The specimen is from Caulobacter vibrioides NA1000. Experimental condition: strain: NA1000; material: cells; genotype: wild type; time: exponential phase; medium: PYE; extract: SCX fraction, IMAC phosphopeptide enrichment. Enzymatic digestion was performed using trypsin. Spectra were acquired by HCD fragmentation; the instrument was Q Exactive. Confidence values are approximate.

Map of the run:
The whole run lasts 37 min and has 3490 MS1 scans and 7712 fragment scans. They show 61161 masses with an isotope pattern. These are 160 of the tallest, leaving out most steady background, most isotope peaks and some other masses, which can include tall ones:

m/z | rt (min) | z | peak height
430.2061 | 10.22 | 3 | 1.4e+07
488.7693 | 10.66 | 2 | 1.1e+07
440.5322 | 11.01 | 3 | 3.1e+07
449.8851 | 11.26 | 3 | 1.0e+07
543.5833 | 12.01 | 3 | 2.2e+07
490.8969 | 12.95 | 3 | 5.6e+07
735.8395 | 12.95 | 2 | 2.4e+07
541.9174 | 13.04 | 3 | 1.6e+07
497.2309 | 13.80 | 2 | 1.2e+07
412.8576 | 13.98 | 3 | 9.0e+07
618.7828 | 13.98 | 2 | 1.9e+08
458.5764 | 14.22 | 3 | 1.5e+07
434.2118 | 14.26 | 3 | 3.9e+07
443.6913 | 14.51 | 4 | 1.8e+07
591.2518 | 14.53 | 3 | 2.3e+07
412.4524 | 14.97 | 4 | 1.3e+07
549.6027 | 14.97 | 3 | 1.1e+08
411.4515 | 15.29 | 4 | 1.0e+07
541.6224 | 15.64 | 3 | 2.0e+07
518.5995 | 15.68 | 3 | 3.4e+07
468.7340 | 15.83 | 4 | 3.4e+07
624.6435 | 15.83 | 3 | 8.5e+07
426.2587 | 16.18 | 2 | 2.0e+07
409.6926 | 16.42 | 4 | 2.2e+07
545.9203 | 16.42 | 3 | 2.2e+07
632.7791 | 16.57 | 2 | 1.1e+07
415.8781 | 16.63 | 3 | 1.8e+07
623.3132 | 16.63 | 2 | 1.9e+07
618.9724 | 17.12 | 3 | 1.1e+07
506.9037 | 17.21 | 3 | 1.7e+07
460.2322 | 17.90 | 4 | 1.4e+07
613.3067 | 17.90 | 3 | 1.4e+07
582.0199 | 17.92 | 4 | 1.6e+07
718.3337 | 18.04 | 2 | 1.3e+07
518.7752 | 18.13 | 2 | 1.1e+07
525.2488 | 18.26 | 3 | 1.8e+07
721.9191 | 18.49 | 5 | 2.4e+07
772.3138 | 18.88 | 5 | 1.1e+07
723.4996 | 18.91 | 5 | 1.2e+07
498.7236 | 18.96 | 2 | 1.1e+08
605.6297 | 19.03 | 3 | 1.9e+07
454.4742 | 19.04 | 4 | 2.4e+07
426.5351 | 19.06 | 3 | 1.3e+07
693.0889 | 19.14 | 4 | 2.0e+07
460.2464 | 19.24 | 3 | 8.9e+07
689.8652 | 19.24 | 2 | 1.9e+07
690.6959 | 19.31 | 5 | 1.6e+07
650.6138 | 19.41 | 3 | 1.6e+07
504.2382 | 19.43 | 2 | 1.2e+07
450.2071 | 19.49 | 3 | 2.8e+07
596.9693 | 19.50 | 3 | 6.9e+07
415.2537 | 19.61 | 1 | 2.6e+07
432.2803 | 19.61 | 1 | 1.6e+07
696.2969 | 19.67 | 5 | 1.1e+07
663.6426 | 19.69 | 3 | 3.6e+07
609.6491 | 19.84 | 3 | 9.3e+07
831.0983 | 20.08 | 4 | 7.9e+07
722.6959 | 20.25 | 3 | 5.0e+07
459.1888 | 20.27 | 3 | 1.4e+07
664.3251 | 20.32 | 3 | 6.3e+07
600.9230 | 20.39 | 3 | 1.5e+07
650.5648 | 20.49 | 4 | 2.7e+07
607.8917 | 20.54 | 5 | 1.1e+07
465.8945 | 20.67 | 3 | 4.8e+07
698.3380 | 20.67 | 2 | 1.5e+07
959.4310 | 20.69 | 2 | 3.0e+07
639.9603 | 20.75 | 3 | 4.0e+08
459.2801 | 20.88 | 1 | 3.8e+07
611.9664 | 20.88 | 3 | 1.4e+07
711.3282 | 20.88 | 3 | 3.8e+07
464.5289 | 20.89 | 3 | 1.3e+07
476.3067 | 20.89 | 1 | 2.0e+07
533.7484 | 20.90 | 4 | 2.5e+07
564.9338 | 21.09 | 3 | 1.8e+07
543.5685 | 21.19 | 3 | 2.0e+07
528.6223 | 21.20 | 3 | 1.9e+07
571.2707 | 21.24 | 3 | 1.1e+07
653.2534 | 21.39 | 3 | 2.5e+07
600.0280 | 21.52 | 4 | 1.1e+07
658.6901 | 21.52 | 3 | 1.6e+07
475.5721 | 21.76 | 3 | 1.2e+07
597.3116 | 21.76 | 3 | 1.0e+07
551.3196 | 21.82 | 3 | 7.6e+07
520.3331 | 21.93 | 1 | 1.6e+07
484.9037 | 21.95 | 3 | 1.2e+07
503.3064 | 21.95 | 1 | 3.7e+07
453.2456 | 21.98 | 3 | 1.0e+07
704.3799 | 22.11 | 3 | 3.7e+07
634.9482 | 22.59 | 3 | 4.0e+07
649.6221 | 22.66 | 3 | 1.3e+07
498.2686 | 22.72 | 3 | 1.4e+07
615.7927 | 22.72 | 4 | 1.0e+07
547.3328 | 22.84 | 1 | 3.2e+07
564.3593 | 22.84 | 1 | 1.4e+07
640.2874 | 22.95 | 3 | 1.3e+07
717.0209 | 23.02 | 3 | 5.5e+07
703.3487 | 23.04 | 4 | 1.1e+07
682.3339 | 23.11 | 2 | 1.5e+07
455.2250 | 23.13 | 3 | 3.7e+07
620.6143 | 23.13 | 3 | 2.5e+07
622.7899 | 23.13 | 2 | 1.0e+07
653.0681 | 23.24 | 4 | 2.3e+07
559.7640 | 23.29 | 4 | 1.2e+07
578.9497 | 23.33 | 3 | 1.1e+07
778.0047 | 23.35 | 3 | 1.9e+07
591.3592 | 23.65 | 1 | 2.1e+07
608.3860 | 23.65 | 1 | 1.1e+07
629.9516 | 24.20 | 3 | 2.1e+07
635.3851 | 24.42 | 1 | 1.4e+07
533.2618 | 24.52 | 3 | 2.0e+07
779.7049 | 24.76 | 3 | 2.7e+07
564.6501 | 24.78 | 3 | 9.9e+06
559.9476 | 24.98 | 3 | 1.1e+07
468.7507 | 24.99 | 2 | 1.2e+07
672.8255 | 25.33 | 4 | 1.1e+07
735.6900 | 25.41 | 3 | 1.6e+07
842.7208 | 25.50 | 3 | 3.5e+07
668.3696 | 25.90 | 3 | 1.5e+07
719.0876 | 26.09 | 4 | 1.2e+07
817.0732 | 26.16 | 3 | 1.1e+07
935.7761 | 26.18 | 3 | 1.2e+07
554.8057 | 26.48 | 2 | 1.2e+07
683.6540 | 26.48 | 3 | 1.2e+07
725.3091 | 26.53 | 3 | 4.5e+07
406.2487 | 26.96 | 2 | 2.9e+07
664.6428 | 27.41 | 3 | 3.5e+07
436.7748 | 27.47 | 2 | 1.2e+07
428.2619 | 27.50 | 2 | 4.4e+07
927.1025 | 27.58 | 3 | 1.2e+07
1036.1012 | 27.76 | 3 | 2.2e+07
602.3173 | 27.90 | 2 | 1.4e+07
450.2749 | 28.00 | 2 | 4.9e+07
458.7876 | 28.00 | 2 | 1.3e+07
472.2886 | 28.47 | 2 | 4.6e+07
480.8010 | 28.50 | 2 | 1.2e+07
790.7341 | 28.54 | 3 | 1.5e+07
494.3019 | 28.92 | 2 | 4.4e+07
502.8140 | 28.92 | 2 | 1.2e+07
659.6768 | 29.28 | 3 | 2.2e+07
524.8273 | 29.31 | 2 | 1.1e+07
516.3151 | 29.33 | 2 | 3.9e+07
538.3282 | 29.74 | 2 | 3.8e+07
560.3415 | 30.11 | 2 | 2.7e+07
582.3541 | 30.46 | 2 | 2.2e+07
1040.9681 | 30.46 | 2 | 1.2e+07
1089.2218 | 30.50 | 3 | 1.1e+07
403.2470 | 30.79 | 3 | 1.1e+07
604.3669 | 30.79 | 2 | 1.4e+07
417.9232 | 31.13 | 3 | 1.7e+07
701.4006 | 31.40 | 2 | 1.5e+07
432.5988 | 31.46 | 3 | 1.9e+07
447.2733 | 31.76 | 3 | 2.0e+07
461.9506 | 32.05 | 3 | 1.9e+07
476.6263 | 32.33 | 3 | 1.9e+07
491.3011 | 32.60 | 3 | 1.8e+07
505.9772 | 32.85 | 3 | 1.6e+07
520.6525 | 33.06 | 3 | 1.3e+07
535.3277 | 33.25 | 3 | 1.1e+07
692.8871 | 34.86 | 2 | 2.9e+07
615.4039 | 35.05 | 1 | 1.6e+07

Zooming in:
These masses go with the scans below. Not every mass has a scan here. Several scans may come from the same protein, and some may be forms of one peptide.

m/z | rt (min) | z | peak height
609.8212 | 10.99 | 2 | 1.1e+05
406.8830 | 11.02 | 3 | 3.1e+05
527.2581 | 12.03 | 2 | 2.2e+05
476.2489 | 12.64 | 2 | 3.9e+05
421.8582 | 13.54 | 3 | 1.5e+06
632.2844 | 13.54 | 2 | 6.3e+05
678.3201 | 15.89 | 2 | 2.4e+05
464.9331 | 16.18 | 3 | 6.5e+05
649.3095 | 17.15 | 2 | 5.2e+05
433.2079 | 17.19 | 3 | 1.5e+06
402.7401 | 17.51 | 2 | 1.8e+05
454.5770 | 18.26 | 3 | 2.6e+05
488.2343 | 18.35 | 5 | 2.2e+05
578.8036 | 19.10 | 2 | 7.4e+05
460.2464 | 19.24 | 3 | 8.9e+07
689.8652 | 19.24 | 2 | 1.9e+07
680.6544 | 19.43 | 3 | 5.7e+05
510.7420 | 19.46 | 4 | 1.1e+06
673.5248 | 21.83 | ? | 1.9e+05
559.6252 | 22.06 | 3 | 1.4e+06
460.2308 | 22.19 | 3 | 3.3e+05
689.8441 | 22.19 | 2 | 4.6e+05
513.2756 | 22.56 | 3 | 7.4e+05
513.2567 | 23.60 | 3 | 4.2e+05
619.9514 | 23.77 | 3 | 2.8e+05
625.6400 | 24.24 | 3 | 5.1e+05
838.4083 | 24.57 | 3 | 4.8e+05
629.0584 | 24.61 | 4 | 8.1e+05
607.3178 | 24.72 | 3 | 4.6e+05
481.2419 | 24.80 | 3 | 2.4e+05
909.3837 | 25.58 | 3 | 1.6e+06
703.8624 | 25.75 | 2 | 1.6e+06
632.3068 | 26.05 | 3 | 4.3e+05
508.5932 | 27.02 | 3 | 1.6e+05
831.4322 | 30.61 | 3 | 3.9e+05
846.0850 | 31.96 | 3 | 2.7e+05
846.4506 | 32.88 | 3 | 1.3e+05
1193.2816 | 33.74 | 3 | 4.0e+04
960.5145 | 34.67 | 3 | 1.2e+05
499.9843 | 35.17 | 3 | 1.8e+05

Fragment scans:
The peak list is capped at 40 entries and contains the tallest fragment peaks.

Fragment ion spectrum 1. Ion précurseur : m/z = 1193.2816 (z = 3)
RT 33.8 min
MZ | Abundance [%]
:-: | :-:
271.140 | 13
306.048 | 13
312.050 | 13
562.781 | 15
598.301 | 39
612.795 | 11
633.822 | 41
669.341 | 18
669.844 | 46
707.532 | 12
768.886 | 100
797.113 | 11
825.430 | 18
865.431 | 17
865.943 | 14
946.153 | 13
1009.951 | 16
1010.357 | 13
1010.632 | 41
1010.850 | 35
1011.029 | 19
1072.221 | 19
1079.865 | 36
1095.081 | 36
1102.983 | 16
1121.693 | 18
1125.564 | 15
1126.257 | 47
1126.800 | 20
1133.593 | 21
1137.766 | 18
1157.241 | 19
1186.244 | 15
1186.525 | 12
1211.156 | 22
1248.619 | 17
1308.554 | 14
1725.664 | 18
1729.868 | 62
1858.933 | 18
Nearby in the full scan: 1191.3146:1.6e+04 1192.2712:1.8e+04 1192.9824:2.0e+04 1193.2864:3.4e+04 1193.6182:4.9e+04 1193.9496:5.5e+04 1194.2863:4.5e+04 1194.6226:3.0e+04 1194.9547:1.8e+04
Assigned peaks:
1133.59: y10+
1248.62: y11+
1729.87: y16+
865.43: y16++
Best hit: VPYYTTSAGALAAAQAIAGAPAEALDVRPLQSYAAE
How sure: tentative

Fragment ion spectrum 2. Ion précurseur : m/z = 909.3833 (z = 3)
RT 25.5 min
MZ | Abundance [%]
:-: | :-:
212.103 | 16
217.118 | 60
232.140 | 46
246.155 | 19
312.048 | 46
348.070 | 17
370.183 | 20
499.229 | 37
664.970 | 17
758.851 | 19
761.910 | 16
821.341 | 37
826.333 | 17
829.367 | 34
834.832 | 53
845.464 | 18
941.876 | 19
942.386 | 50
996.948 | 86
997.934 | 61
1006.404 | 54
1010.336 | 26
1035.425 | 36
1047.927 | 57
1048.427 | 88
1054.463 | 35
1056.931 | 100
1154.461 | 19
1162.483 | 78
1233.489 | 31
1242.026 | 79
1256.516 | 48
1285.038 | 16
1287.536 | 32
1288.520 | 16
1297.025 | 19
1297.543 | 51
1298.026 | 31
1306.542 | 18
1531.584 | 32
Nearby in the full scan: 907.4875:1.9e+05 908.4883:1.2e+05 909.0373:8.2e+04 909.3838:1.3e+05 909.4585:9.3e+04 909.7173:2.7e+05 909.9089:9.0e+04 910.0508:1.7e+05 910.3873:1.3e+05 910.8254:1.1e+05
Assigned peaks:
217.12: y2+
829.37: b7+
1287.54: b11+
1531.58: b13+
834.83: b14++
941.88: b16++
1006.40: b17++
1056.93: b18++
1162.48: b21++
499.23: y5-H2O+
826.33: b14-NH3++
1047.93: b18-H2O++
1048.43: b18-NH3++
1297.03: b23-H2O++
1297.54: b23-NH3++
212.10: int. PGG
Best hit: RGDLEEEIDDDEDHVDETPGGWTP
How sure: fairly confident

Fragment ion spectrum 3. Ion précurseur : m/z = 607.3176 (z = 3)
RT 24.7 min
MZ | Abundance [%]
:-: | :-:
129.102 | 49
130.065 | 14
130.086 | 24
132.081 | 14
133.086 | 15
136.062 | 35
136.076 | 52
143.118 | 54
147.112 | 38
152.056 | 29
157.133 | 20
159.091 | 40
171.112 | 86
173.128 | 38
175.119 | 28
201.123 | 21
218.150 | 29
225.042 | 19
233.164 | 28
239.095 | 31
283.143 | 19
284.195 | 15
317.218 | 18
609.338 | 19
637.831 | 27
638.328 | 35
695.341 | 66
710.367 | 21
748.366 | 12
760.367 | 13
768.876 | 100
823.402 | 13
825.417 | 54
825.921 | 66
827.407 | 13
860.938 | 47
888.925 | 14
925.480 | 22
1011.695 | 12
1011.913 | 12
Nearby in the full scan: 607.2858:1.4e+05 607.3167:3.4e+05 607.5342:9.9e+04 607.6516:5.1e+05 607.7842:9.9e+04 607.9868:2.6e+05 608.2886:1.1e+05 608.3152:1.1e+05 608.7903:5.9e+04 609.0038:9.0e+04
Assigned peaks:
147.11: y1+
218.15: y2+
317.22: y3+
637.83: y11++
695.34: y12++
768.88: y13++
825.42: y14++
860.94: y15++
171.11: b2+
284.20: b3+
129.10: y1-H2O+
130.09: y1-NH3+
201.12: y2-NH3+
760.37: y13-NH3++
143.12: a2+
638.33: y11++ isotope
825.92: y14++ isotope
Best hit: VALFDMNEERGLQVAK
How sure: confident

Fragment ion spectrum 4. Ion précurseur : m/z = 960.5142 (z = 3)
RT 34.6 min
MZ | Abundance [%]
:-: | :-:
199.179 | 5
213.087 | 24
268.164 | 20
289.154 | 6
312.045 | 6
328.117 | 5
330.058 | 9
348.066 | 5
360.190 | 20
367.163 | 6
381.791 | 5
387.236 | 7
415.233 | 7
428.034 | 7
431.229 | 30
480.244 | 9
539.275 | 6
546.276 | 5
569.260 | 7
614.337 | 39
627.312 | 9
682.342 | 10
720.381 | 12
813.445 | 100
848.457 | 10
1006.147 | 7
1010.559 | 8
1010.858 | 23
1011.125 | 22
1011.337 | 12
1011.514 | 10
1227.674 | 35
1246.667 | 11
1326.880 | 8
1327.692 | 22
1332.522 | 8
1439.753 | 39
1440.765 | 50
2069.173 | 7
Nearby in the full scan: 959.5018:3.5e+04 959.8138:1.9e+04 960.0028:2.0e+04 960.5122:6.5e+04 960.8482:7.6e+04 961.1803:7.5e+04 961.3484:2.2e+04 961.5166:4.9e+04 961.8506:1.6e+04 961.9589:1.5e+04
Assigned peaks:
813.45: y7+
1227.67: y11+
614.34: y11++
1439.75: y13+
720.38: y13++
682.34: b6+
1327.69: b13+
1440.77: b14+
199.18: a2+
213.09: int. PD
268.16: int. GIP
367.16: int. PDPG
415.23: int. PGLF
480.24: int. PDPGL
627.31: int. PDPGLF
Best hit: LLDQPDILSFAGGIPDPGLFPAQEIQK
How sure: tentative

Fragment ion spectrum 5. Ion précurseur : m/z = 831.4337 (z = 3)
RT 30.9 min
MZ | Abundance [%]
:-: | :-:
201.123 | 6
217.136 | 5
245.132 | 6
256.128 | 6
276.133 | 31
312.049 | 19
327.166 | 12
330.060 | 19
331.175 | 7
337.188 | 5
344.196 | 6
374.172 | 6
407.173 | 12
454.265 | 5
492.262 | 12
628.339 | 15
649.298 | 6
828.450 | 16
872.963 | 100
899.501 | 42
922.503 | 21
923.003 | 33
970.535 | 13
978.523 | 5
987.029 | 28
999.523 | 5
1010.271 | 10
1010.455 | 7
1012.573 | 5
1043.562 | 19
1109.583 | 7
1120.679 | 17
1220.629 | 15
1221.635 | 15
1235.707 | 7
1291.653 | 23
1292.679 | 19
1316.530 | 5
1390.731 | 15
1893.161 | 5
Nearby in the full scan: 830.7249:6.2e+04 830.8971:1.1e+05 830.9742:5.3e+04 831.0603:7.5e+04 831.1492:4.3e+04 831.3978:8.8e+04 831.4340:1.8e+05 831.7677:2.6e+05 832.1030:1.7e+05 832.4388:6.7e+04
Assigned peaks:
899.50: y8+
970.54: y9+
1220.63: y11+
1291.65: y12+
1390.73: y13+
872.96: y17++
922.50: y18++
987.03: y19++
1043.56: y20++
276.13: b3+
407.17: b4+
649.30: b6+
978.52: y19-NH3++
217.14: int. ML-CO
245.13: int. ML
256.13: int. PAS
374.17: int. MLE
454.27: int. PASVV
923.00: y18++ isotope
1221.64: y11+ isotope
Best hit: AGFMLEVPASVVASYAPVREAAEK
How sure: fairly confident

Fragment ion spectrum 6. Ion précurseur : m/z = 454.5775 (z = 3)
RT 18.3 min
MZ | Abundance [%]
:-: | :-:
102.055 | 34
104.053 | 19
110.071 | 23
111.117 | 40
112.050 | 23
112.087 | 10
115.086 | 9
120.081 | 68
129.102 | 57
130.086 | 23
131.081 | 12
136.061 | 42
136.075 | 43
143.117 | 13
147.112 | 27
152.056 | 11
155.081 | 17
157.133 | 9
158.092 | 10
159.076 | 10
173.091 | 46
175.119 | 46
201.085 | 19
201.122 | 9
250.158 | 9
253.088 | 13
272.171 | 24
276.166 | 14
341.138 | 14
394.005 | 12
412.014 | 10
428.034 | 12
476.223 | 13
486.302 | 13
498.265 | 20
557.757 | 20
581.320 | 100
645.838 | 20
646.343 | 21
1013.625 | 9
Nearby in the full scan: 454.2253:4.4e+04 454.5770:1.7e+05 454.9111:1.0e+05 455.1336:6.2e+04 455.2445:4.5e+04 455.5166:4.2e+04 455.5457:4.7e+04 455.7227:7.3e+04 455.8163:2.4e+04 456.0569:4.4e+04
Assigned peaks:
175.12: y1+
486.30: y4+
581.32: y10++
645.84: y11++
201.09: b2+
158.09: y1-NH3+
173.09: a2+
102.06: imm E
112.09: imm R-NH3
136.08: imm Y
646.34: y11++ isotope
Best hit: AEGYRVEAPTIR
How sure: fairly confident

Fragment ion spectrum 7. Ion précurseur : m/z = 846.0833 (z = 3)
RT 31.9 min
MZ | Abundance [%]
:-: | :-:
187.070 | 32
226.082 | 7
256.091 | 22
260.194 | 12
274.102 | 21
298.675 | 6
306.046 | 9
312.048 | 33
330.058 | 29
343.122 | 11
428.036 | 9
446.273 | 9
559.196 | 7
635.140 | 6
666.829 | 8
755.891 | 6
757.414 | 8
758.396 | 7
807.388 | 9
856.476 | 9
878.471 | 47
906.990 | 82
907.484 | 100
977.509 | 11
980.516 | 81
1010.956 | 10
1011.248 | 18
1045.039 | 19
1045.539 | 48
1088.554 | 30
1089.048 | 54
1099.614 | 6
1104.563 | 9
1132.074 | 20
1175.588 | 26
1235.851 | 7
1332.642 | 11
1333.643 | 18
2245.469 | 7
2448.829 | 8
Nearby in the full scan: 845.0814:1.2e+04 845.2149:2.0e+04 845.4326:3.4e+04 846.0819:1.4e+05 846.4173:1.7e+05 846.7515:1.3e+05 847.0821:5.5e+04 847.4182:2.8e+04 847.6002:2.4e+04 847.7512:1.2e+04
Assigned peaks:
260.19: y2+
446.27: y3+
977.51: y8+
878.47: y15++
906.99: y16++
980.52: y17++
1045.04: y18++
1088.55: y19++
1132.07: y20++
1175.59: y21++
187.07: b2+
274.10: b3+
256.09: b3-H2O+
343.12: b4-H2O+
559.20: b6-H2O+
907.48: y16++ isotope
1089.05: y19++ isotope
Best hit: DASSSEFGPTERPVVGIMTEWIK
How sure: fairly confident

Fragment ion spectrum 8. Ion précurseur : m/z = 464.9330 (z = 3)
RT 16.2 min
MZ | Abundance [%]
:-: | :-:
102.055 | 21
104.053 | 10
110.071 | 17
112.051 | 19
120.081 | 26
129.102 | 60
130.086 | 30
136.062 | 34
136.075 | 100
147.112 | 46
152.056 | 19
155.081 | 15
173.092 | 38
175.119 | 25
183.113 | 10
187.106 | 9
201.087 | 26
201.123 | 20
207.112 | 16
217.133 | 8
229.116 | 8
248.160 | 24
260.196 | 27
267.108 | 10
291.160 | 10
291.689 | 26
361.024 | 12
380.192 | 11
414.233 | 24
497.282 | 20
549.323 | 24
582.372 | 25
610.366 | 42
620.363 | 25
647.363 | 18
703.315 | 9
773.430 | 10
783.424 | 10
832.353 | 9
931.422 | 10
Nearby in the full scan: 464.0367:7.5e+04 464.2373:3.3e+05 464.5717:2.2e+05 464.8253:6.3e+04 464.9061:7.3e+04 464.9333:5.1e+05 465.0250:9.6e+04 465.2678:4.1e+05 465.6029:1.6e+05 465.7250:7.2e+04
Assigned peaks:
147.11: y1+
248.16: y2+
549.32: y5+
620.36: y6+
783.42: y7+
647.36: y12++
187.11: b2+
497.28: b5+
610.37: b6+
773.43: b7+
129.10: y1-H2O+
130.09: y1-NH3+
582.37: a6+
136.08: imm Y
Best hit: VSRPGIYATTVTK
How sure: confident

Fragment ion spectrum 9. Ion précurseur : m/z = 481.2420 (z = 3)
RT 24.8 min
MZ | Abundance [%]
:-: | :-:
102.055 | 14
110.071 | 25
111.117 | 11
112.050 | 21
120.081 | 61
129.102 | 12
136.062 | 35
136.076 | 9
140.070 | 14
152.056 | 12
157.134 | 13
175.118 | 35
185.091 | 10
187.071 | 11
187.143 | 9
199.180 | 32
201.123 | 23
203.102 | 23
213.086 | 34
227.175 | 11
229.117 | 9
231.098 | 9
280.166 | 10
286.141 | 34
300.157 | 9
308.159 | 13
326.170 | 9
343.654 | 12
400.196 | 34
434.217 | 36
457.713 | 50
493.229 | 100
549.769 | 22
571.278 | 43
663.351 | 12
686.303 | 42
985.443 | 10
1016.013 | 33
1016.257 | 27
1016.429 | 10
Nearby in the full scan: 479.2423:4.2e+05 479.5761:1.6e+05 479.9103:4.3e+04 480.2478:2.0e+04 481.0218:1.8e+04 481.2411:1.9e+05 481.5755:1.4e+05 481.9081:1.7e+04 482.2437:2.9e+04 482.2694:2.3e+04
Assigned peaks:
175.12: y1+
434.22: y4+
571.28: y5+
286.14: y5++
686.30: y6+
343.65: y6++
400.20: y7++
457.71: y8++
985.44: y9+
493.23: y9++
549.77: y10++
231.10: b2+
213.09: b2-H2O+
326.17: b3-H2O+
102.06: a1+
203.10: a2+
187.07: int. AD
199.18: int. LI-CO
201.12: int. DL-CO
227.18: int. LI
229.12: int. DL
300.16: int. IAD
110.07: imm H
Best hit: ETLIADLDHAGMR
How sure: confident

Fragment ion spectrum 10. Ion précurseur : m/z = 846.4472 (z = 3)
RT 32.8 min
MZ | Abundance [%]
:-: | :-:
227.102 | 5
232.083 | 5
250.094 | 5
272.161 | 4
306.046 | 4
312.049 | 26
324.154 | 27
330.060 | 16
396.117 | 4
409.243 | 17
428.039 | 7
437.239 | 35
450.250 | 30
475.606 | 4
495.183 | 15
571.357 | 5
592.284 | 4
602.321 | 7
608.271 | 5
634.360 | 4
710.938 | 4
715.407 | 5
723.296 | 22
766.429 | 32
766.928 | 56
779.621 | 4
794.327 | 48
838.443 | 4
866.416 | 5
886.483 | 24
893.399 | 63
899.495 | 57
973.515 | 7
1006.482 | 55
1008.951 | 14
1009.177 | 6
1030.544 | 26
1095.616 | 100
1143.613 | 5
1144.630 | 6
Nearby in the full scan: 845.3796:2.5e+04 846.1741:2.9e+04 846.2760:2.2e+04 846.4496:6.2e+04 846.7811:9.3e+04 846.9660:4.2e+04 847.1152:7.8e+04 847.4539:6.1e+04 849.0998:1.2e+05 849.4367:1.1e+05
Assigned peaks:
602.32: y5+
715.41: y6+
899.50: y8+
450.25: y8++
1095.62: y10+
766.43: y14++
396.12: b3+
495.18: b4+
608.27: b5+
723.30: b6+
794.33: b7+
893.40: b8+
1006.48: b9+
227.10: int. PE
272.16: int. SIA
324.15: int. PPE
437.24: int. LPPE
766.93: y14++ isotope
Best hit: (fo)-DDHVLDAVLPPEIPVPSIAEVQR
How sure: tentative

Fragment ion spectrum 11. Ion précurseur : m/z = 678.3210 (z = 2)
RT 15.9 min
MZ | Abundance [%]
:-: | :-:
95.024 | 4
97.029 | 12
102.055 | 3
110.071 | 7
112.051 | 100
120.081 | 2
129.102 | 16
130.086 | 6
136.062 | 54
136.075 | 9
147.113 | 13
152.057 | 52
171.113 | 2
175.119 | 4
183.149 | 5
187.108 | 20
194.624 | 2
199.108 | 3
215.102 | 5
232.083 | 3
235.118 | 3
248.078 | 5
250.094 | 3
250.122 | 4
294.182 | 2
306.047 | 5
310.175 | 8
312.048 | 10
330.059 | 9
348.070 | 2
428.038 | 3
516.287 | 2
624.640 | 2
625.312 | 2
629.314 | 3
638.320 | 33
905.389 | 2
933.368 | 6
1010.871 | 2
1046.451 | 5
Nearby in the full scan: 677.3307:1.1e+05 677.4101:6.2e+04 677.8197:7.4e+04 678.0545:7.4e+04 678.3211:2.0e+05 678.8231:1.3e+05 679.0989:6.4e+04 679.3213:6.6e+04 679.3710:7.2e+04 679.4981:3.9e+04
Assigned peaks:
147.11: y1+
310.18: y2+
933.37: b8+
1046.45: b9+
129.10: y1-H2O+
130.09: y1-NH3+
102.06: imm E
136.08: imm Y
Best hit: RTGEDMNEIYK
How sure: fairly confident

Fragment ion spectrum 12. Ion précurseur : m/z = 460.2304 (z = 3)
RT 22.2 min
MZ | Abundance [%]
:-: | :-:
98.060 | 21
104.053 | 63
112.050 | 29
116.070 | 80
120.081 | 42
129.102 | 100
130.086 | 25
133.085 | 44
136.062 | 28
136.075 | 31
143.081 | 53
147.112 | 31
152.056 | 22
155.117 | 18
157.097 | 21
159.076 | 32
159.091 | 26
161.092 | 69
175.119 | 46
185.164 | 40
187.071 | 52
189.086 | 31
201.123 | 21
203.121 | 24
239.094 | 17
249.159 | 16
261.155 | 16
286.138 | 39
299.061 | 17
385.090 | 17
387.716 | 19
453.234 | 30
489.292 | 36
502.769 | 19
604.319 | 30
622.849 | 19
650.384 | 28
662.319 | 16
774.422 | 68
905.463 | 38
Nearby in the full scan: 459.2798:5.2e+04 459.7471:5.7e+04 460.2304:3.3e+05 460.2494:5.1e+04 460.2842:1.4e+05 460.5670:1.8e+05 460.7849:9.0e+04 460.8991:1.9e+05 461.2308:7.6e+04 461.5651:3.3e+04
Assigned peaks:
175.12: y1+
489.29: y3+
604.32: y4+
774.42: y6+
387.72: y6++
905.46: y7+
453.23: y7++
502.77: y8++
189.09: b2+
161.09: a2+
286.14: int. GEV
104.05: imm M
159.09: imm W
Best hit: STGEVMGLDWKR
How sure: confident

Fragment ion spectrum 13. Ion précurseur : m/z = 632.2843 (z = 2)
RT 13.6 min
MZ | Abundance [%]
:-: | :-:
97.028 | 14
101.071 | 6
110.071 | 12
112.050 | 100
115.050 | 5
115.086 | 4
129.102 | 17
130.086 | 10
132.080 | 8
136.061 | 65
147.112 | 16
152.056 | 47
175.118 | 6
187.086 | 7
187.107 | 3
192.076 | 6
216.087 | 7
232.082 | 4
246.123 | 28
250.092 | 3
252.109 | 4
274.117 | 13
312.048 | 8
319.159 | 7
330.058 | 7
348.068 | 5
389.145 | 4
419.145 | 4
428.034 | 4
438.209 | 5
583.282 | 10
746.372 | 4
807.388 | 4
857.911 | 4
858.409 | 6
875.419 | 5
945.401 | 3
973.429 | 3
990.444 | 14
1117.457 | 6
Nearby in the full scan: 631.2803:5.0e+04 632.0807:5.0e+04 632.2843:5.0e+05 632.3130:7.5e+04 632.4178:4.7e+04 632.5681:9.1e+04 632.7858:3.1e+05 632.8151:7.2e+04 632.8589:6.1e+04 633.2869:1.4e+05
Assigned peaks:
147.11: y1+
319.16: y3+
746.37: y7+
875.42: y8+
438.21: y8++
990.44: y9+
274.12: b2+
389.15: b3+
945.40: b8+
1117.46: b10+
129.10: y1-H2O+
130.09: y1-NH3+
246.12: a2+
Best hit: SWDEARAEGDK
How sure: confident

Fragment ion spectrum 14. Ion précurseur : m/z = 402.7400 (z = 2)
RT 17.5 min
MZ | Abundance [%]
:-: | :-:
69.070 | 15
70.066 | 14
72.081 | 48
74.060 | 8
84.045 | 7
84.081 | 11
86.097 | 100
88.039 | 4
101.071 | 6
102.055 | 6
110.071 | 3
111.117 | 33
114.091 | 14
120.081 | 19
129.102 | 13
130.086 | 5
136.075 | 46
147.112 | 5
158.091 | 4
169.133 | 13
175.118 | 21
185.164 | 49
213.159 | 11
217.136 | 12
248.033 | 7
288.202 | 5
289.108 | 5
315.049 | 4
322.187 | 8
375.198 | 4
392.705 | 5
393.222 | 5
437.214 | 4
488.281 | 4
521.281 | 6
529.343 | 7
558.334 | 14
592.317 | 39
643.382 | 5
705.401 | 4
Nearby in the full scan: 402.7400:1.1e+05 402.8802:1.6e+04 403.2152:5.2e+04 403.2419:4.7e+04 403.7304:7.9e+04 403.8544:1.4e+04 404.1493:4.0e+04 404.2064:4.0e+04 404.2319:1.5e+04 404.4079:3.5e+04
Assigned peaks:
175.12: y1+
322.19: y2+
393.22: y3+
521.28: y4+
592.32: y5+
705.40: y6+
213.16: b2+
158.09: y1-NH3+
185.16: a2+
72.08: imm V
84.05: imm Q-NH3
86.10: imm L/I
101.07: imm Q
120.08: imm F
Best hit: VIAQAFR
How sure: confident

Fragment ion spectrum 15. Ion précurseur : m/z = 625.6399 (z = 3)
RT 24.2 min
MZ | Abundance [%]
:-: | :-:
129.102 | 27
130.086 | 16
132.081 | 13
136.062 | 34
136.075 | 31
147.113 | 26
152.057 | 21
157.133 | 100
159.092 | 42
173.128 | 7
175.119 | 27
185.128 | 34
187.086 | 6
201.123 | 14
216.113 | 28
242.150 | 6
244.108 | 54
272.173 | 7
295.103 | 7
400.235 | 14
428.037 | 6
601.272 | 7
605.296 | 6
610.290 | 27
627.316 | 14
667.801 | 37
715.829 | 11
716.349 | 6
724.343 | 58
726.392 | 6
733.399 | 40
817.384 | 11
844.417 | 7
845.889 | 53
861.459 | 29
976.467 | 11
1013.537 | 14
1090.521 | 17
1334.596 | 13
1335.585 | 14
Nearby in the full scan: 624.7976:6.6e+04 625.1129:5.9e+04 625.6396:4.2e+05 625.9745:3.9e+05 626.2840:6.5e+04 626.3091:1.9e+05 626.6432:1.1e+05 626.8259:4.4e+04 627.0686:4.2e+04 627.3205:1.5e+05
Assigned peaks:
147.11: y1+
733.40: y6+
861.46: y7+
1090.52: y9+
610.29: y10++
1334.60: y11+
667.80: y11++
724.34: y12++
817.38: y13++
845.89: y14++
185.13: b2+
242.15: b3+
129.10: y1-H2O+
130.09: y1-NH3+
715.83: y12-NH3++
157.13: a2+
216.11: int. GW-CO
244.11: int. GW
159.09: imm W
Best hit: ALGWLDENDQPREGFK
How sure: confident

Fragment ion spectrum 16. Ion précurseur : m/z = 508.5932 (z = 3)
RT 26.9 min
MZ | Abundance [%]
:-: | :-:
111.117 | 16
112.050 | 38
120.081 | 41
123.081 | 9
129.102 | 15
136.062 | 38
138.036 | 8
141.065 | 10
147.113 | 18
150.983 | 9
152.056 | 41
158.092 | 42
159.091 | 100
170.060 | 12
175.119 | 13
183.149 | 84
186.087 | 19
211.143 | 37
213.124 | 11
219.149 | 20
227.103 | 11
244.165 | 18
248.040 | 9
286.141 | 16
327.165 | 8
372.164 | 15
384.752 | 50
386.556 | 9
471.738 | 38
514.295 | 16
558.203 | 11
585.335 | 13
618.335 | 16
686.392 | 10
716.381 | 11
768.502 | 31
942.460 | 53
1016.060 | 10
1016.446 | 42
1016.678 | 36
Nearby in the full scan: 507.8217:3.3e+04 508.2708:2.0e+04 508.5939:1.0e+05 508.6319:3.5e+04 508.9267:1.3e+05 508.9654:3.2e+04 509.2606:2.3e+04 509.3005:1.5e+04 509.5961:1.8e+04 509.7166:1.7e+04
Assigned peaks:
147.11: y1+
716.38: y6+
942.46: y8+
471.74: y8++
186.09: b2+
372.16: b3+
129.10: y1-H2O+
158.09: a2+
120.08: imm F
159.09: imm W
Best hit: NAWPIPEGFDLHK
How sure: fairly confident

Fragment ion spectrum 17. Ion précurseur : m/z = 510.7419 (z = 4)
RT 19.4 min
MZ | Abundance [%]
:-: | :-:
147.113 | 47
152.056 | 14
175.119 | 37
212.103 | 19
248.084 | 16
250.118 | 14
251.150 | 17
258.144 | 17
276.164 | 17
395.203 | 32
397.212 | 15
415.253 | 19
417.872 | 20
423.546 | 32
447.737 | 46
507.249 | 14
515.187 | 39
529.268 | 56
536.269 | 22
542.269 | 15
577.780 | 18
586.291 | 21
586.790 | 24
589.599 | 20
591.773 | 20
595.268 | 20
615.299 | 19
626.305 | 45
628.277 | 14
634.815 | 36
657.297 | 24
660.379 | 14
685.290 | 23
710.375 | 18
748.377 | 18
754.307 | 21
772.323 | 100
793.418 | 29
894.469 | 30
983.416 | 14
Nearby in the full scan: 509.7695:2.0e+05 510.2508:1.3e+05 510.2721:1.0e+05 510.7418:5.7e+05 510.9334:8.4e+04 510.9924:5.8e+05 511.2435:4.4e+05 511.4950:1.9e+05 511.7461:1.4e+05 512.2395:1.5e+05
Assigned peaks:
147.11: y1+
536.27: y4+
793.42: y6+
397.21: y6++
894.47: y7+
447.74: y7++
529.27: y8++
586.29: y9++
634.82: y10++
423.55: y10+++
258.14: b3+
395.20: b4+
542.27: b5+
657.30: b6+
772.32: b7+
983.42: b9+
577.78: y9-NH3++
626.31: y10-NH3++
754.31: b7-H2O+
212.10: int. PN
251.15: int. IH
515.19: int. HFDD
586.79: y9++ isotope
Best hit: SGIHFDDPNYTTRPYEK
How sure: confident

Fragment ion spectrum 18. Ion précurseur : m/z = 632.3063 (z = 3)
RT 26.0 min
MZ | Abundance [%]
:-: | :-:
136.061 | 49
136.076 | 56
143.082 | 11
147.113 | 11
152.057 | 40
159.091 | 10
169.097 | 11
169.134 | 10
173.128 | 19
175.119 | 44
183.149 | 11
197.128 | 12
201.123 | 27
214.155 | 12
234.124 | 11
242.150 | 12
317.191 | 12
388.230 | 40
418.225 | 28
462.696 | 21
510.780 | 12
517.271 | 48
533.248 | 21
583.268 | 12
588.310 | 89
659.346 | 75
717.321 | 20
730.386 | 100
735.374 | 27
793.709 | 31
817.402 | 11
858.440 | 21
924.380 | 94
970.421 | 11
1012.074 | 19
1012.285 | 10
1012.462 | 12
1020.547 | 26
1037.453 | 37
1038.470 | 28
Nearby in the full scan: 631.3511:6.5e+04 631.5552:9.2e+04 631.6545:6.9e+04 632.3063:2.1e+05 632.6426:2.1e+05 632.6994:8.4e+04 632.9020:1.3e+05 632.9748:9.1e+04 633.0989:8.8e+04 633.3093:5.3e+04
Assigned peaks:
175.12: y1+
317.19: y3+
388.23: y4+
517.27: y5+
588.31: y6+
659.35: y7+
730.39: y8+
858.44: y9+
817.40: y15++
533.25: b4+
924.38: b7+
462.70: b7++
1037.45: b8+
583.27: b9++
234.12: a2+
143.08: int. AA
214.16: int. LQ-CO
242.15: int. LQ
Best hit: NFDRFEDLQAAAEAAAR
How sure: confident

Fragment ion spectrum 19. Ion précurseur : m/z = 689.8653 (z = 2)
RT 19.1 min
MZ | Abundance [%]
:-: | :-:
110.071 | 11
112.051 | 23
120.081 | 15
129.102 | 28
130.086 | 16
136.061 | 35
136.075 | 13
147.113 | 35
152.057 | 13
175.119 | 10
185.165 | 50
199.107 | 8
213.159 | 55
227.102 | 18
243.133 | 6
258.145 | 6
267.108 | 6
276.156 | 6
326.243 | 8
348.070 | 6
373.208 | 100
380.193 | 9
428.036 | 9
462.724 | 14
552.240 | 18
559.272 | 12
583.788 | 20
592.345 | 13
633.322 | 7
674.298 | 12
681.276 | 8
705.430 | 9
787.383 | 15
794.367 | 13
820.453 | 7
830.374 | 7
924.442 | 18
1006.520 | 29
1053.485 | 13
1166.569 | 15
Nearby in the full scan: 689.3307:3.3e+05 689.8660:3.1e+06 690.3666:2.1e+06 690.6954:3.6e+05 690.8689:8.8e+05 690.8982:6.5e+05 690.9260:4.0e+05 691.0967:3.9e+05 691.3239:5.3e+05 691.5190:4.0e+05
Assigned peaks:
147.11: y1+
276.16: y2+
373.21: y3+
559.27: y5+
674.30: y6+
787.38: y7+
924.44: y8+
462.72: y8++
1053.49: y9+
1166.57: y10+
583.79: y10++
633.32: y11++
213.16: b2+
326.24: b3+
592.35: b5+
705.43: b6+
820.45: b7+
1006.52: b9+
129.10: y1-H2O+
130.09: y1-NH3+
258.15: y2-H2O+
185.17: a2+
199.11: int. PE-CO
227.10: int. PE
243.13: int. IE
267.11: int. EH
380.19: int. IEH
110.07: imm H
Best hit: IVIEHLDADPEK
How sure: confident

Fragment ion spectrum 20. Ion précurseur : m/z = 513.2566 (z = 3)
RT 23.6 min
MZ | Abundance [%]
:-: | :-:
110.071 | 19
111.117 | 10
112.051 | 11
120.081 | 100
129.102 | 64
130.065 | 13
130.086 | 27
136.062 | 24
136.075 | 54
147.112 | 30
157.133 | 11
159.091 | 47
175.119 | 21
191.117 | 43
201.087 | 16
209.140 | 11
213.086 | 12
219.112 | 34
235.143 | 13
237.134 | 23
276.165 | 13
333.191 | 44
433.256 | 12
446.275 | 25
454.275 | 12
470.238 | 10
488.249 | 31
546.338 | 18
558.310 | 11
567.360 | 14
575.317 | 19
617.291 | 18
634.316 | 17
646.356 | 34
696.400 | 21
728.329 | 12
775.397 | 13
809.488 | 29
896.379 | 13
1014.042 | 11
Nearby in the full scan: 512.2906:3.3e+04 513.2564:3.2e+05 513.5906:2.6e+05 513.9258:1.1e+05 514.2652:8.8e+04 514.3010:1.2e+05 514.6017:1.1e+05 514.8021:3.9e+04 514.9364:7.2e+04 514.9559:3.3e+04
Assigned peaks:
147.11: y1+
333.19: y2+
446.28: y3+
575.32: y4+
646.36: y5+
775.40: y6+
470.24: y11+++
129.10: y1-H2O+
130.09: y1-NH3+
213.09: b2-H2O+
488.25: b4-H2O+
617.29: b5-H2O+
201.09: int. EA
120.08: imm F
159.09: imm W
Best hit: ETKFEQEAELWK
How sure: confident

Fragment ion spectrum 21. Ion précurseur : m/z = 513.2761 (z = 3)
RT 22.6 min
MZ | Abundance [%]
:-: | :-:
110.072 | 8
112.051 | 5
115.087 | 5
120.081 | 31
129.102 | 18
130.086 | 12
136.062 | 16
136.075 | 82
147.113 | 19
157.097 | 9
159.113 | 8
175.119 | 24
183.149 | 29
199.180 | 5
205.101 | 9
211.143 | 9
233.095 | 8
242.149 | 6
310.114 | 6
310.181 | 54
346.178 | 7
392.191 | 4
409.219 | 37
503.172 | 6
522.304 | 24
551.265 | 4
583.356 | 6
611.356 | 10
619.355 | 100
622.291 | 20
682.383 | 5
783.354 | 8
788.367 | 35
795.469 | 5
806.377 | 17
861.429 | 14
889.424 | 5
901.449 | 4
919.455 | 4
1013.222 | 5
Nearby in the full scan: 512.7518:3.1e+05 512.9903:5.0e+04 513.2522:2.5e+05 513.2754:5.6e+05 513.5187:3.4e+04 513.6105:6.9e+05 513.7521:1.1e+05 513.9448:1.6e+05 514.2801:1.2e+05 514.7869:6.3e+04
Assigned peaks:
175.12: y1+
409.22: y3+
522.30: y4+
619.36: y5+
310.18: y5++
242.15: b2+
622.29: b6+
806.38: b8+
919.46: b9+
392.19: y3-NH3+
788.37: b8-H2O+
901.45: b9-H2O+
183.15: int. IP-CO
211.14: int. IP
310.11: int. HGD
110.07: imm H
120.08: imm F
Best hit: LQAHGDPSIPISFR
How sure: confident

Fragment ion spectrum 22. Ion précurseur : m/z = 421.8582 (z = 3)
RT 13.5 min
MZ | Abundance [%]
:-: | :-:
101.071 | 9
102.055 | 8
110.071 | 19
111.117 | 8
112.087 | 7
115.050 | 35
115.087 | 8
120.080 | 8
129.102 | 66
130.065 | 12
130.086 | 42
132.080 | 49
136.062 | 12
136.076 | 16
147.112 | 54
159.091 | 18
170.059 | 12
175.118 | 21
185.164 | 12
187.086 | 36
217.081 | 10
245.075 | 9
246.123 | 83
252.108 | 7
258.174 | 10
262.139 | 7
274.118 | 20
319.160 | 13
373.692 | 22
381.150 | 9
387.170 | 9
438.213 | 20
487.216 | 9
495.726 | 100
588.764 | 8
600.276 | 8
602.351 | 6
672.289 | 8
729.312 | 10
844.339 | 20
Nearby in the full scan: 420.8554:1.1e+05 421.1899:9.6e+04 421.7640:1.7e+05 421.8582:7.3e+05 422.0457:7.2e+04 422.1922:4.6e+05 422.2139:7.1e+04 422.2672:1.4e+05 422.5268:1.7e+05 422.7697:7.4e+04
The same neutral mass as scan 13, at another charge and at about the same time. Shared peaks include scan 13's b2+, y1+, y3+ and y8++.
Assigned peaks:
147.11: y1+
262.14: y2+
319.16: y3+
373.69: y7++
438.21: y8++
495.73: y9++
588.76: y10++
274.12: b2+
129.10: y1-H2O+
130.09: y1-NH3+
487.22: y9-NH3++
246.12: a2+
217.08: int. DE-CO
245.08: int. DE
102.06: imm E
112.09: imm R-NH3
159.09: imm W
Best hit: SWDEARAEGDK
How sure: confident

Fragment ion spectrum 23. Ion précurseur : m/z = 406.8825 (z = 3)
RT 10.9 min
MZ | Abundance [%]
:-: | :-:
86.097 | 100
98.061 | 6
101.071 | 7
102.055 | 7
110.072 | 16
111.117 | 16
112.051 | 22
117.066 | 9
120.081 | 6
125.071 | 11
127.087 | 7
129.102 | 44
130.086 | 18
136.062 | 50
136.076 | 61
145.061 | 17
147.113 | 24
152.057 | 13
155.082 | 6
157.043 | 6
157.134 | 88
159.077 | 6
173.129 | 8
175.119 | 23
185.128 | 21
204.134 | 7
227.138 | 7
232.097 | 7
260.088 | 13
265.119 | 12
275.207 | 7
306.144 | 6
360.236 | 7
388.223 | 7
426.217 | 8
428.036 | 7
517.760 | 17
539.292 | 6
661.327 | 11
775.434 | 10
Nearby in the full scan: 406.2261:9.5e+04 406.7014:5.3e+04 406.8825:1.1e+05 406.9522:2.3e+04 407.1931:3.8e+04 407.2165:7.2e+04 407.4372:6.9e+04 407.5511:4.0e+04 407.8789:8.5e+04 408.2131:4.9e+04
Assigned peaks:
147.11: y1+
275.21: y2+
775.43: y7+
388.22: y7++
517.76: y10++
185.13: b2+
129.10: y1-H2O+
130.09: y1-NH3+
157.13: a2+
117.07: int. SG-CO
145.06: int. SG
260.09: int. SGD
86.10: imm L/I
101.07: imm Q
Best hit: AISGDSGDQLKK
How sure: fairly confident

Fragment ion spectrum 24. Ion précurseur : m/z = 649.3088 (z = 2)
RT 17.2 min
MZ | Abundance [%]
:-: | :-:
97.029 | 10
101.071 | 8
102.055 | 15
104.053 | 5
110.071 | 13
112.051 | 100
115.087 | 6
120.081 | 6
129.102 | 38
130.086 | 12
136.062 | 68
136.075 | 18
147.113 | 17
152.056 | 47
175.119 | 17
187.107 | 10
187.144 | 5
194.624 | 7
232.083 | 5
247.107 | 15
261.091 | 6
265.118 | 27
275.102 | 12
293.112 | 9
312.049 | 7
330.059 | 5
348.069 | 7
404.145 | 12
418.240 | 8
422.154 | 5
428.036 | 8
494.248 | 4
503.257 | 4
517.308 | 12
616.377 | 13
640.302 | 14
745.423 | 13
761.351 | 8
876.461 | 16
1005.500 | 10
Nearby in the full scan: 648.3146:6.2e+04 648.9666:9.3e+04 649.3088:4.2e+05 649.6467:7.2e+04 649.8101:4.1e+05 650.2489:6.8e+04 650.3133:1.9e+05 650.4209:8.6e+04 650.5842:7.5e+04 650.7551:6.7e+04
Assigned peaks:
147.11: y1+
418.24: y3+
517.31: y4+
616.38: y5+
745.42: y6+
876.46: y7+
1005.50: y8+
503.26: y8++
293.11: b2+
422.15: b3+
129.10: y1-H2O+
130.09: y1-NH3+
494.25: y8-H2O++
275.10: b2-H2O+
404.15: b3-H2O+
102.06: a1+
265.12: a2+
640.30: prec-H2O++
104.05: imm M
136.08: imm Y
Best hit: EYEMEVVRDK
How sure: confident

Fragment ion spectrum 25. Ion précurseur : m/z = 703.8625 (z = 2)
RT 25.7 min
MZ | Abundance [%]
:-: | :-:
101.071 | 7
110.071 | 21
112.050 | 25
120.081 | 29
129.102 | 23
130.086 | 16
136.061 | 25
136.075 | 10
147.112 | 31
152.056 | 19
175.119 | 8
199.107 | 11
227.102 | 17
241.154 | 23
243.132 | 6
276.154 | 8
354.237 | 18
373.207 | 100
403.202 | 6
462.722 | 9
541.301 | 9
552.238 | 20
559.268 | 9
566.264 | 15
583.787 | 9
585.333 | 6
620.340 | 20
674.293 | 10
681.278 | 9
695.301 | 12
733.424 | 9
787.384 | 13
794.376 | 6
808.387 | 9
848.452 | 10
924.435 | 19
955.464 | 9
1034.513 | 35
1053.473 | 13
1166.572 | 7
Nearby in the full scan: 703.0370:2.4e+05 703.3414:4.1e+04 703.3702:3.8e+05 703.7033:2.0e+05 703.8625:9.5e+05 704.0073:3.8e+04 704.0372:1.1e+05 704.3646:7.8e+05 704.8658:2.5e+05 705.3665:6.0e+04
Compared with scan 19, this peptide measures about 27.99 Da heavier. The peaks in common include scan 19's y5+, y6+, y7+, y8+, y8++, y9+, y10+ and y10++. Moved by the same mass: that scan's b2+ to 241.15, b3+ to 354.24, b5+ to 620.34, b6+ to 733.42, b7+ to 848.45.
Assigned peaks:
147.11: y1+
276.15: y2+
373.21: y3+
559.27: y5+
674.29: y6+
787.38: y7+
924.44: y8+
462.72: y8++
1053.47: y9+
1166.57: y10+
583.79: y10++
241.15: b2+
354.24: b3+
620.34: b5+
733.42: b6+
848.45: b7+
1034.51: b9+
129.10: y1-H2O+
130.09: y1-NH3+
199.11: int. PE-CO
227.10: int. PE
243.13: int. IE
110.07: imm H
Best hit: (fo)-IVIEHLDADPEK
How sure: fairly confident

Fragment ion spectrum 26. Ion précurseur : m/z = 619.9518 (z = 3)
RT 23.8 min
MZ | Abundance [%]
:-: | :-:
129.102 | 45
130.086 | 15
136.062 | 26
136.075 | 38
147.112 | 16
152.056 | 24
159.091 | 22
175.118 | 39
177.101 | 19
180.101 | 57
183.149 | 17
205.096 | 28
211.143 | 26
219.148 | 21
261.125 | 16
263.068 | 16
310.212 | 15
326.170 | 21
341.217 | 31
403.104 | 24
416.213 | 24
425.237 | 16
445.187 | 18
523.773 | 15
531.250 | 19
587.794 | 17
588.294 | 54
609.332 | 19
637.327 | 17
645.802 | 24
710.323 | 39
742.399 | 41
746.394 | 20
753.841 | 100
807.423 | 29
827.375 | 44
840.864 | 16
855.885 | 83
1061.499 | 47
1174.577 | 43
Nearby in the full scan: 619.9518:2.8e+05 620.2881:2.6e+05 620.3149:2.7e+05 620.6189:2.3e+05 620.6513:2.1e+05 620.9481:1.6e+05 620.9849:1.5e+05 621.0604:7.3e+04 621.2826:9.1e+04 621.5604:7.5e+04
Assigned peaks:
175.12: y1+
523.77: y9++
588.29: y10++
645.80: y11++
710.32: y12++
753.84: y13++
827.38: y14++
855.89: y15++
205.10: b2+
177.10: a2+
Best hit: FGFSEDEAEAEPFARR
How sure: confident

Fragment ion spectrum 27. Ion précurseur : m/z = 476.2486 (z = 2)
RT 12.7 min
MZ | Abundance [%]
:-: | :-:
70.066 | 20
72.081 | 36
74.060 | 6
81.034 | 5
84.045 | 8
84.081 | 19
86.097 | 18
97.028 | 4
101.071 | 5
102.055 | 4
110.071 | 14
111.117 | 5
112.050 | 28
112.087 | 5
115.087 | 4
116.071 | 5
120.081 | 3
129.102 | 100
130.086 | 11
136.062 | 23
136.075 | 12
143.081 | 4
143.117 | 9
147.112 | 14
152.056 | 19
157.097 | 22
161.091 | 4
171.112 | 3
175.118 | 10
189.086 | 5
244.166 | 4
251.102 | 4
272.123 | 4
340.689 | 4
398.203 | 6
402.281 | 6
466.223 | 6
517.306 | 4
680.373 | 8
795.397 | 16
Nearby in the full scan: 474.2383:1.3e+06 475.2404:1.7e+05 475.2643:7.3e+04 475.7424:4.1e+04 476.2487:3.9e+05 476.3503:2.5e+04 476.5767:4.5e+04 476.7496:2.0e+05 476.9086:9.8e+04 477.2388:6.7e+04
Assigned peaks:
147.11: y1+
402.28: y3+
517.31: y4+
680.37: y5+
340.69: y5++
795.40: y6+
398.20: y6++
157.10: b2+
272.12: b3+
130.09: y1-NH3+
129.10: a2+
72.08: imm V
84.08: imm K-NH3
112.09: imm R-NH3
136.08: imm Y
Best hit: GVDYDRVK
How sure: confident

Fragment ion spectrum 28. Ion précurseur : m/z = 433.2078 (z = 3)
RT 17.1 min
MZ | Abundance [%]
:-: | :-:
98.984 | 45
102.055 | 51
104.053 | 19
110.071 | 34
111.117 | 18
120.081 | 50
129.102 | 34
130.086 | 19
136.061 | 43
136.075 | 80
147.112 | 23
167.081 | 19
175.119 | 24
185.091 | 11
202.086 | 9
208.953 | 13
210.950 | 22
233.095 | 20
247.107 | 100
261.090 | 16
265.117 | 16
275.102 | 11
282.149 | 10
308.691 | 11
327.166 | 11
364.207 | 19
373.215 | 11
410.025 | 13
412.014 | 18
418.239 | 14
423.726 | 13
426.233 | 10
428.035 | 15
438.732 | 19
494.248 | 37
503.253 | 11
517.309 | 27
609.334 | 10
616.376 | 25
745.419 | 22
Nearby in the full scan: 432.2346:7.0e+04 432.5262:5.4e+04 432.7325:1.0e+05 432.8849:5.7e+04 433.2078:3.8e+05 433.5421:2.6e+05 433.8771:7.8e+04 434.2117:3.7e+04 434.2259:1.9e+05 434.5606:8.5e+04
Same neutral mass as scan 24, at another charge and at about the same time. The peaks in common include that scan's y1+, y3+, y4+, y5+, y6+ and y8++.
Assigned peaks:
147.11: y1+
418.24: y3+
517.31: y4+
616.38: y5+
308.69: y5++
745.42: y6+
373.22: y6++
438.73: y7++
503.25: y8++
129.10: y1-H2O+
130.09: y1-NH3+
364.21: y6-H2O++
494.25: y8-H2O++
275.10: b2-H2O+
102.06: a1+
265.12: a2+
233.10: int. EM-CO
261.09: int. EM
104.05: imm M
136.08: imm Y
Best hit: EYEMEVVRDK
How sure: confident

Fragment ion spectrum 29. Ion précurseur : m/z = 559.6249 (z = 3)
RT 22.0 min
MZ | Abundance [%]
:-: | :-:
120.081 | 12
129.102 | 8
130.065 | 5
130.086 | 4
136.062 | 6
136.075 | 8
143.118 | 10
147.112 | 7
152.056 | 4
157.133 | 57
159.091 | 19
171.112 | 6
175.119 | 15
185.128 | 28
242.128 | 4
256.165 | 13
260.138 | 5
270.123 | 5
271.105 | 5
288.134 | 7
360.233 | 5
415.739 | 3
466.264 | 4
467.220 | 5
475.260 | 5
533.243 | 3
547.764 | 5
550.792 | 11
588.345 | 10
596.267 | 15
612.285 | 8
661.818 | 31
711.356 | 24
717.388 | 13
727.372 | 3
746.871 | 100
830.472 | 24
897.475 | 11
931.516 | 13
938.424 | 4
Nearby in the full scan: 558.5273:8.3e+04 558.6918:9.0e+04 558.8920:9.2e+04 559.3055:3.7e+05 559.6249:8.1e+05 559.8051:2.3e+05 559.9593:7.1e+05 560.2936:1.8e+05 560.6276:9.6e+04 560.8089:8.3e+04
Assigned peaks:
175.12: y1+
467.22: y3+
596.27: y4+
938.42: y7+
547.76: y8++
612.29: y9++
661.82: y10++
711.36: y11++
746.87: y12++
185.13: b2+
256.17: b3+
157.13: a2+
143.12: int. AV-CO
171.11: int. AV
136.08: imm Y
Best hit: AIAVVERLNDEYER
How sure: confident

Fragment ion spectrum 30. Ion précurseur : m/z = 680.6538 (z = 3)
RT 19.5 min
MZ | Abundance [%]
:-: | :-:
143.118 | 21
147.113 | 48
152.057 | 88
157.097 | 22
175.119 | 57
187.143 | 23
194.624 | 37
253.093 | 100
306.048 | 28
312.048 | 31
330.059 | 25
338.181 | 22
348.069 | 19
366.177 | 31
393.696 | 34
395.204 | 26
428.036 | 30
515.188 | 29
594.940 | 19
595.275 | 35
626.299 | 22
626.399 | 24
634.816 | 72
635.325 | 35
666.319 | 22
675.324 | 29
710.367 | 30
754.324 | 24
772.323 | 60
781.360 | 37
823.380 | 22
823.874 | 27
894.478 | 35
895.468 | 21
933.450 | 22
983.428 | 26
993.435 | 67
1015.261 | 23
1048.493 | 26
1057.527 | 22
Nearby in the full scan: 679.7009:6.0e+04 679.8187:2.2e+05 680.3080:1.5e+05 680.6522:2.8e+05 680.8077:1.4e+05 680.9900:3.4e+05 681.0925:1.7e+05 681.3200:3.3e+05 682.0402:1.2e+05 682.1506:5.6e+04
Same neutral mass as scan 17, at another charge and at about the same time. Shared peaks include that scan's b4+, b7+, b9+, y1+, y7+ and y10++.
Assigned peaks:
147.11: y1+
894.48: y7+
1057.53: y8+
634.82: y10++
823.38: y13++
594.94: y14+++
395.20: b4+
772.32: b7+
983.43: b9+
338.18: y5-NH3++
626.30: y10-NH3++
754.32: b7-H2O+
515.19: int. HFDD
595.28: y14+++ isotope
Best hit: SGIHFDDPNYTTRPYEK
How sure: fairly confident

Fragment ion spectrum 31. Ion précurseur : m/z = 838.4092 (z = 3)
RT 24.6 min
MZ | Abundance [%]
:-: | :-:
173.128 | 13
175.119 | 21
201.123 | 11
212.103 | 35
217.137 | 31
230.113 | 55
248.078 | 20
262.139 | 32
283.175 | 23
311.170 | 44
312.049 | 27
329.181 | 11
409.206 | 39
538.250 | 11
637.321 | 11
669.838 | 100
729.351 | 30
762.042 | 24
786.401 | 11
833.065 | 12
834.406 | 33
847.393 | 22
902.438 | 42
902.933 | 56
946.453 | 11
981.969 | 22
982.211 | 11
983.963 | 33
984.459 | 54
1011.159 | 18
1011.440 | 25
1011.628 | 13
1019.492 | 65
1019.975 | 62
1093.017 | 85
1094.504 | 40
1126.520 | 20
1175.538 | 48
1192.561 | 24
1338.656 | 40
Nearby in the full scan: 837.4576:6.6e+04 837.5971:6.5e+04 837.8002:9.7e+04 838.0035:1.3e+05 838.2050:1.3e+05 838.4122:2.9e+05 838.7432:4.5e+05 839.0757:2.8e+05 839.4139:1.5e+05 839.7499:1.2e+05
Assigned peaks:
262.14: y2+
409.21: y3+
538.25: y4+
637.32: y5+
1338.66: y11+
669.84: y11++
902.44: y15++
983.96: y16++
1019.49: y17++
1093.02: y18++
762.04: y19+++
230.11: b3+
329.18: b4+
847.39: b8+
1175.54: b11+
1126.52: b20++
212.10: b3-H2O+
311.17: b4-H2O+
173.13: int. TV-CO
201.12: int. TV
902.93: y15++ isotope
984.46: y16++ isotope
Best hit: GATVFAYHVNDPERYGVVEFDK
How sure: confident

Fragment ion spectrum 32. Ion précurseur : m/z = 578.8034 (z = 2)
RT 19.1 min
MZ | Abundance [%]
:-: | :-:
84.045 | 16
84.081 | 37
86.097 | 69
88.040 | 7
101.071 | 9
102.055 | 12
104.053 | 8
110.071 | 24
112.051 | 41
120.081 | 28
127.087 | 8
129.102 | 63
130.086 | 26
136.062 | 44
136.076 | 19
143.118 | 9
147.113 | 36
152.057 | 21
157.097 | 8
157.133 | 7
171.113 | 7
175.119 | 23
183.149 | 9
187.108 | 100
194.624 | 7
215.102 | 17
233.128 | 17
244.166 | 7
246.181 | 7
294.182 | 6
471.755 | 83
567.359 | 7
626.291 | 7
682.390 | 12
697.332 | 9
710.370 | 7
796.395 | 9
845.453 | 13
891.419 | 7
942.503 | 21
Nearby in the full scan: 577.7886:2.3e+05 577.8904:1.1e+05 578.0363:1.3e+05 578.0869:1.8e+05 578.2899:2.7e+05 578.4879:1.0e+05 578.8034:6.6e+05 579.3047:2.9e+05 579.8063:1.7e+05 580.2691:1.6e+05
Assigned peaks:
147.11: y1+
246.18: y2+
567.36: y5+
682.39: y6+
845.45: y7+
942.50: y8+
471.76: y8++
215.10: b2+
129.10: y1-H2O+
130.09: y1-NH3+
88.04: a1+
187.11: a2+
143.12: int. AV-CO
171.11: int. AV
626.29: int. PYDHI
697.33: int. PYDHIA
84.08: imm K-NH3
86.10: imm L/I
110.07: imm H
136.08: imm Y
Best hit: DVPYDHIAVK
How sure: confident

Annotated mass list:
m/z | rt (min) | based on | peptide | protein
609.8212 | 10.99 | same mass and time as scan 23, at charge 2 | AISGDSGDQLKK | amn
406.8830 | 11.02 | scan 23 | AISGDSGDQLKK | amn
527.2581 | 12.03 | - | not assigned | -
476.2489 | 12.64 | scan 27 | GVDYDRVK | Serine-pyruvate aminotransferase (A0A0H3CB84)
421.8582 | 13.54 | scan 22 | SWDEARAEGDK | carB
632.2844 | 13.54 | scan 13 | SWDEARAEGDK | carB
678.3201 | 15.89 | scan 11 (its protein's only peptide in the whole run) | RTGEDMNEIYK | L-serine dehydratase (A0A0H3CB11) (rests on one peptide)
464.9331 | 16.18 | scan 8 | VSRPGIYATTVTK | amn
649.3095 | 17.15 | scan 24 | EYEMEVVRDK | carB
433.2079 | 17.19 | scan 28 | EYEMEVVRDK | carB
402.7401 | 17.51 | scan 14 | VIAQAFR | carB
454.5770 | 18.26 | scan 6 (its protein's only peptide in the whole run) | AEGYRVEAPTIR | fzeB (rests on one peptide)
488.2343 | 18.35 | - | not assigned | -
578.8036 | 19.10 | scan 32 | DVPYDHIAVK | carB
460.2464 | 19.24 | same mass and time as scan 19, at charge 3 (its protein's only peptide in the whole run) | IVIEHLDADPEK | acpP (rests on one peptide)
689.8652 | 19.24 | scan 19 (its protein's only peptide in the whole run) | IVIEHLDADPEK | acpP (rests on one peptide)
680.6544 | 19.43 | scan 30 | SGIHFDDPNYTTRPYEK | Probable oxidoreductase (A0A0H3C6R5)
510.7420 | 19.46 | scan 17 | SGIHFDDPNYTTRPYEK | Probable oxidoreductase (A0A0H3C6R5)
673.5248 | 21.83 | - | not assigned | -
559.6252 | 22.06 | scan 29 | AIAVVERLNDEYER | amn
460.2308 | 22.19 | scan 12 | STGEVMGLDWKR | carB
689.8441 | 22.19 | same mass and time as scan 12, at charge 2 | STGEVMGLDWKR | carB
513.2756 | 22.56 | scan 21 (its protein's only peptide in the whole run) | LQAHGDPSIPISFR | Endo-1,3-1,4-beta glucanase-related protein (A0A0H3C8R4) (rests on one peptide)
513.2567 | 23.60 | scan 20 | ETKFEQEAELWK | purU
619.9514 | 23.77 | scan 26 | FGFSEDEAEAEPFARR | Pseudouridine synthase (A0A0H3C9P6)
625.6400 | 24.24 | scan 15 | ALGWLDENDQPREGFK | Probable oxidoreductase (A0A0H3C6R5)
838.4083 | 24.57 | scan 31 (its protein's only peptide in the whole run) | GATVFAYHVNDPERYGVVEFDK | Glucose-1-phosphate thymidylyltransferase (A0A0H3C7C7) (rests on one peptide)
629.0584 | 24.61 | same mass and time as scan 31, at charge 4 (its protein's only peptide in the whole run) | GATVFAYHVNDPERYGVVEFDK | Glucose-1-phosphate thymidylyltransferase (A0A0H3C7C7) (rests on one peptide)
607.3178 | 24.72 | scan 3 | VALFDMNEERGLQVAK | 3-hydroxyacyl CoA dehydrogenase (A0A0H3C4J0)
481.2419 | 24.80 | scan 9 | ETLIADLDHAGMR | cgtA
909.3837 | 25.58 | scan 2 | RGDLEEEIDDDEDHVDETPGGWTP | cgtA
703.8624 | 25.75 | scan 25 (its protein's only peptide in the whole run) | (fo)-IVIEHLDADPEK | acpP (rests on one peptide)
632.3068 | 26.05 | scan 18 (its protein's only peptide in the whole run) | NFDRFEDLQAAAEAAAR | ligA (rests on one peptide)
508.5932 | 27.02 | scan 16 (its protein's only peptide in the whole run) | NAWPIPEGFDLHK | Quinone oxidoreductase (A0A0H3C737) (rests on one peptide)
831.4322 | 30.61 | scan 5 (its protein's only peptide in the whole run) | AGFMLEVPASVVASYAPVREAAEK | Iron-sulfur cluster carrier protein (A0A0H3CBE0) (rests on one peptide)
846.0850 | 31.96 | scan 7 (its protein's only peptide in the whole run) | DASSSEFGPTERPVVGIMTEWIK | pyrG (rests on one peptide)
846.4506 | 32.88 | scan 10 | (fo)-DDHVLDAVLPPEIPVPSIAEVQR (uncertain) | amn, if the peptide is right
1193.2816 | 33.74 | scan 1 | VPYYTTSAGALAAAQAIAGAPAEALDVRPLQSYAAE (uncertain) | carB, if the peptide is right
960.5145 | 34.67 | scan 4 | LLDQPDILSFAGGIPDPGLFPAQEIQK (uncertain) | Aminotransferase class I family protein (A0A0H3C9C3), if the peptide is right
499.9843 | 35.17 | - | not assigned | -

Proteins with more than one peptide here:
- Scans 2 and 9: 2 peptides of GTPase Obg/CgtA (cgtA, B8GYI7). These scans cover residues 102-114 and 331-354 of its 354 residues.
- Scans 8, 23 and 29: 3 peptides of AMP nucleosidase (amn, A0A0H3C461). These scans cover residues 7-20, 74-86 and 357-368 of its 484 residues. Scan 10 may belong here too.
- Scans 12, 13, 14, 22, 24, 28 and 32: 5 peptides of Carbamoyl phosphate synthase large chain (carB, Q9A4D6). These scans cover residues 215-224, 441-447, 709-719, 898-907 and 929-940 of its 1099 residues. Scan 1 may belong here too.
- Scans 15, 17 and 30: 2 peptides of Probable oxidoreductase (CCNA_00403, A0A0H3C6R5). These scans cover residues 171-187 and 239-254 of its 323 residues.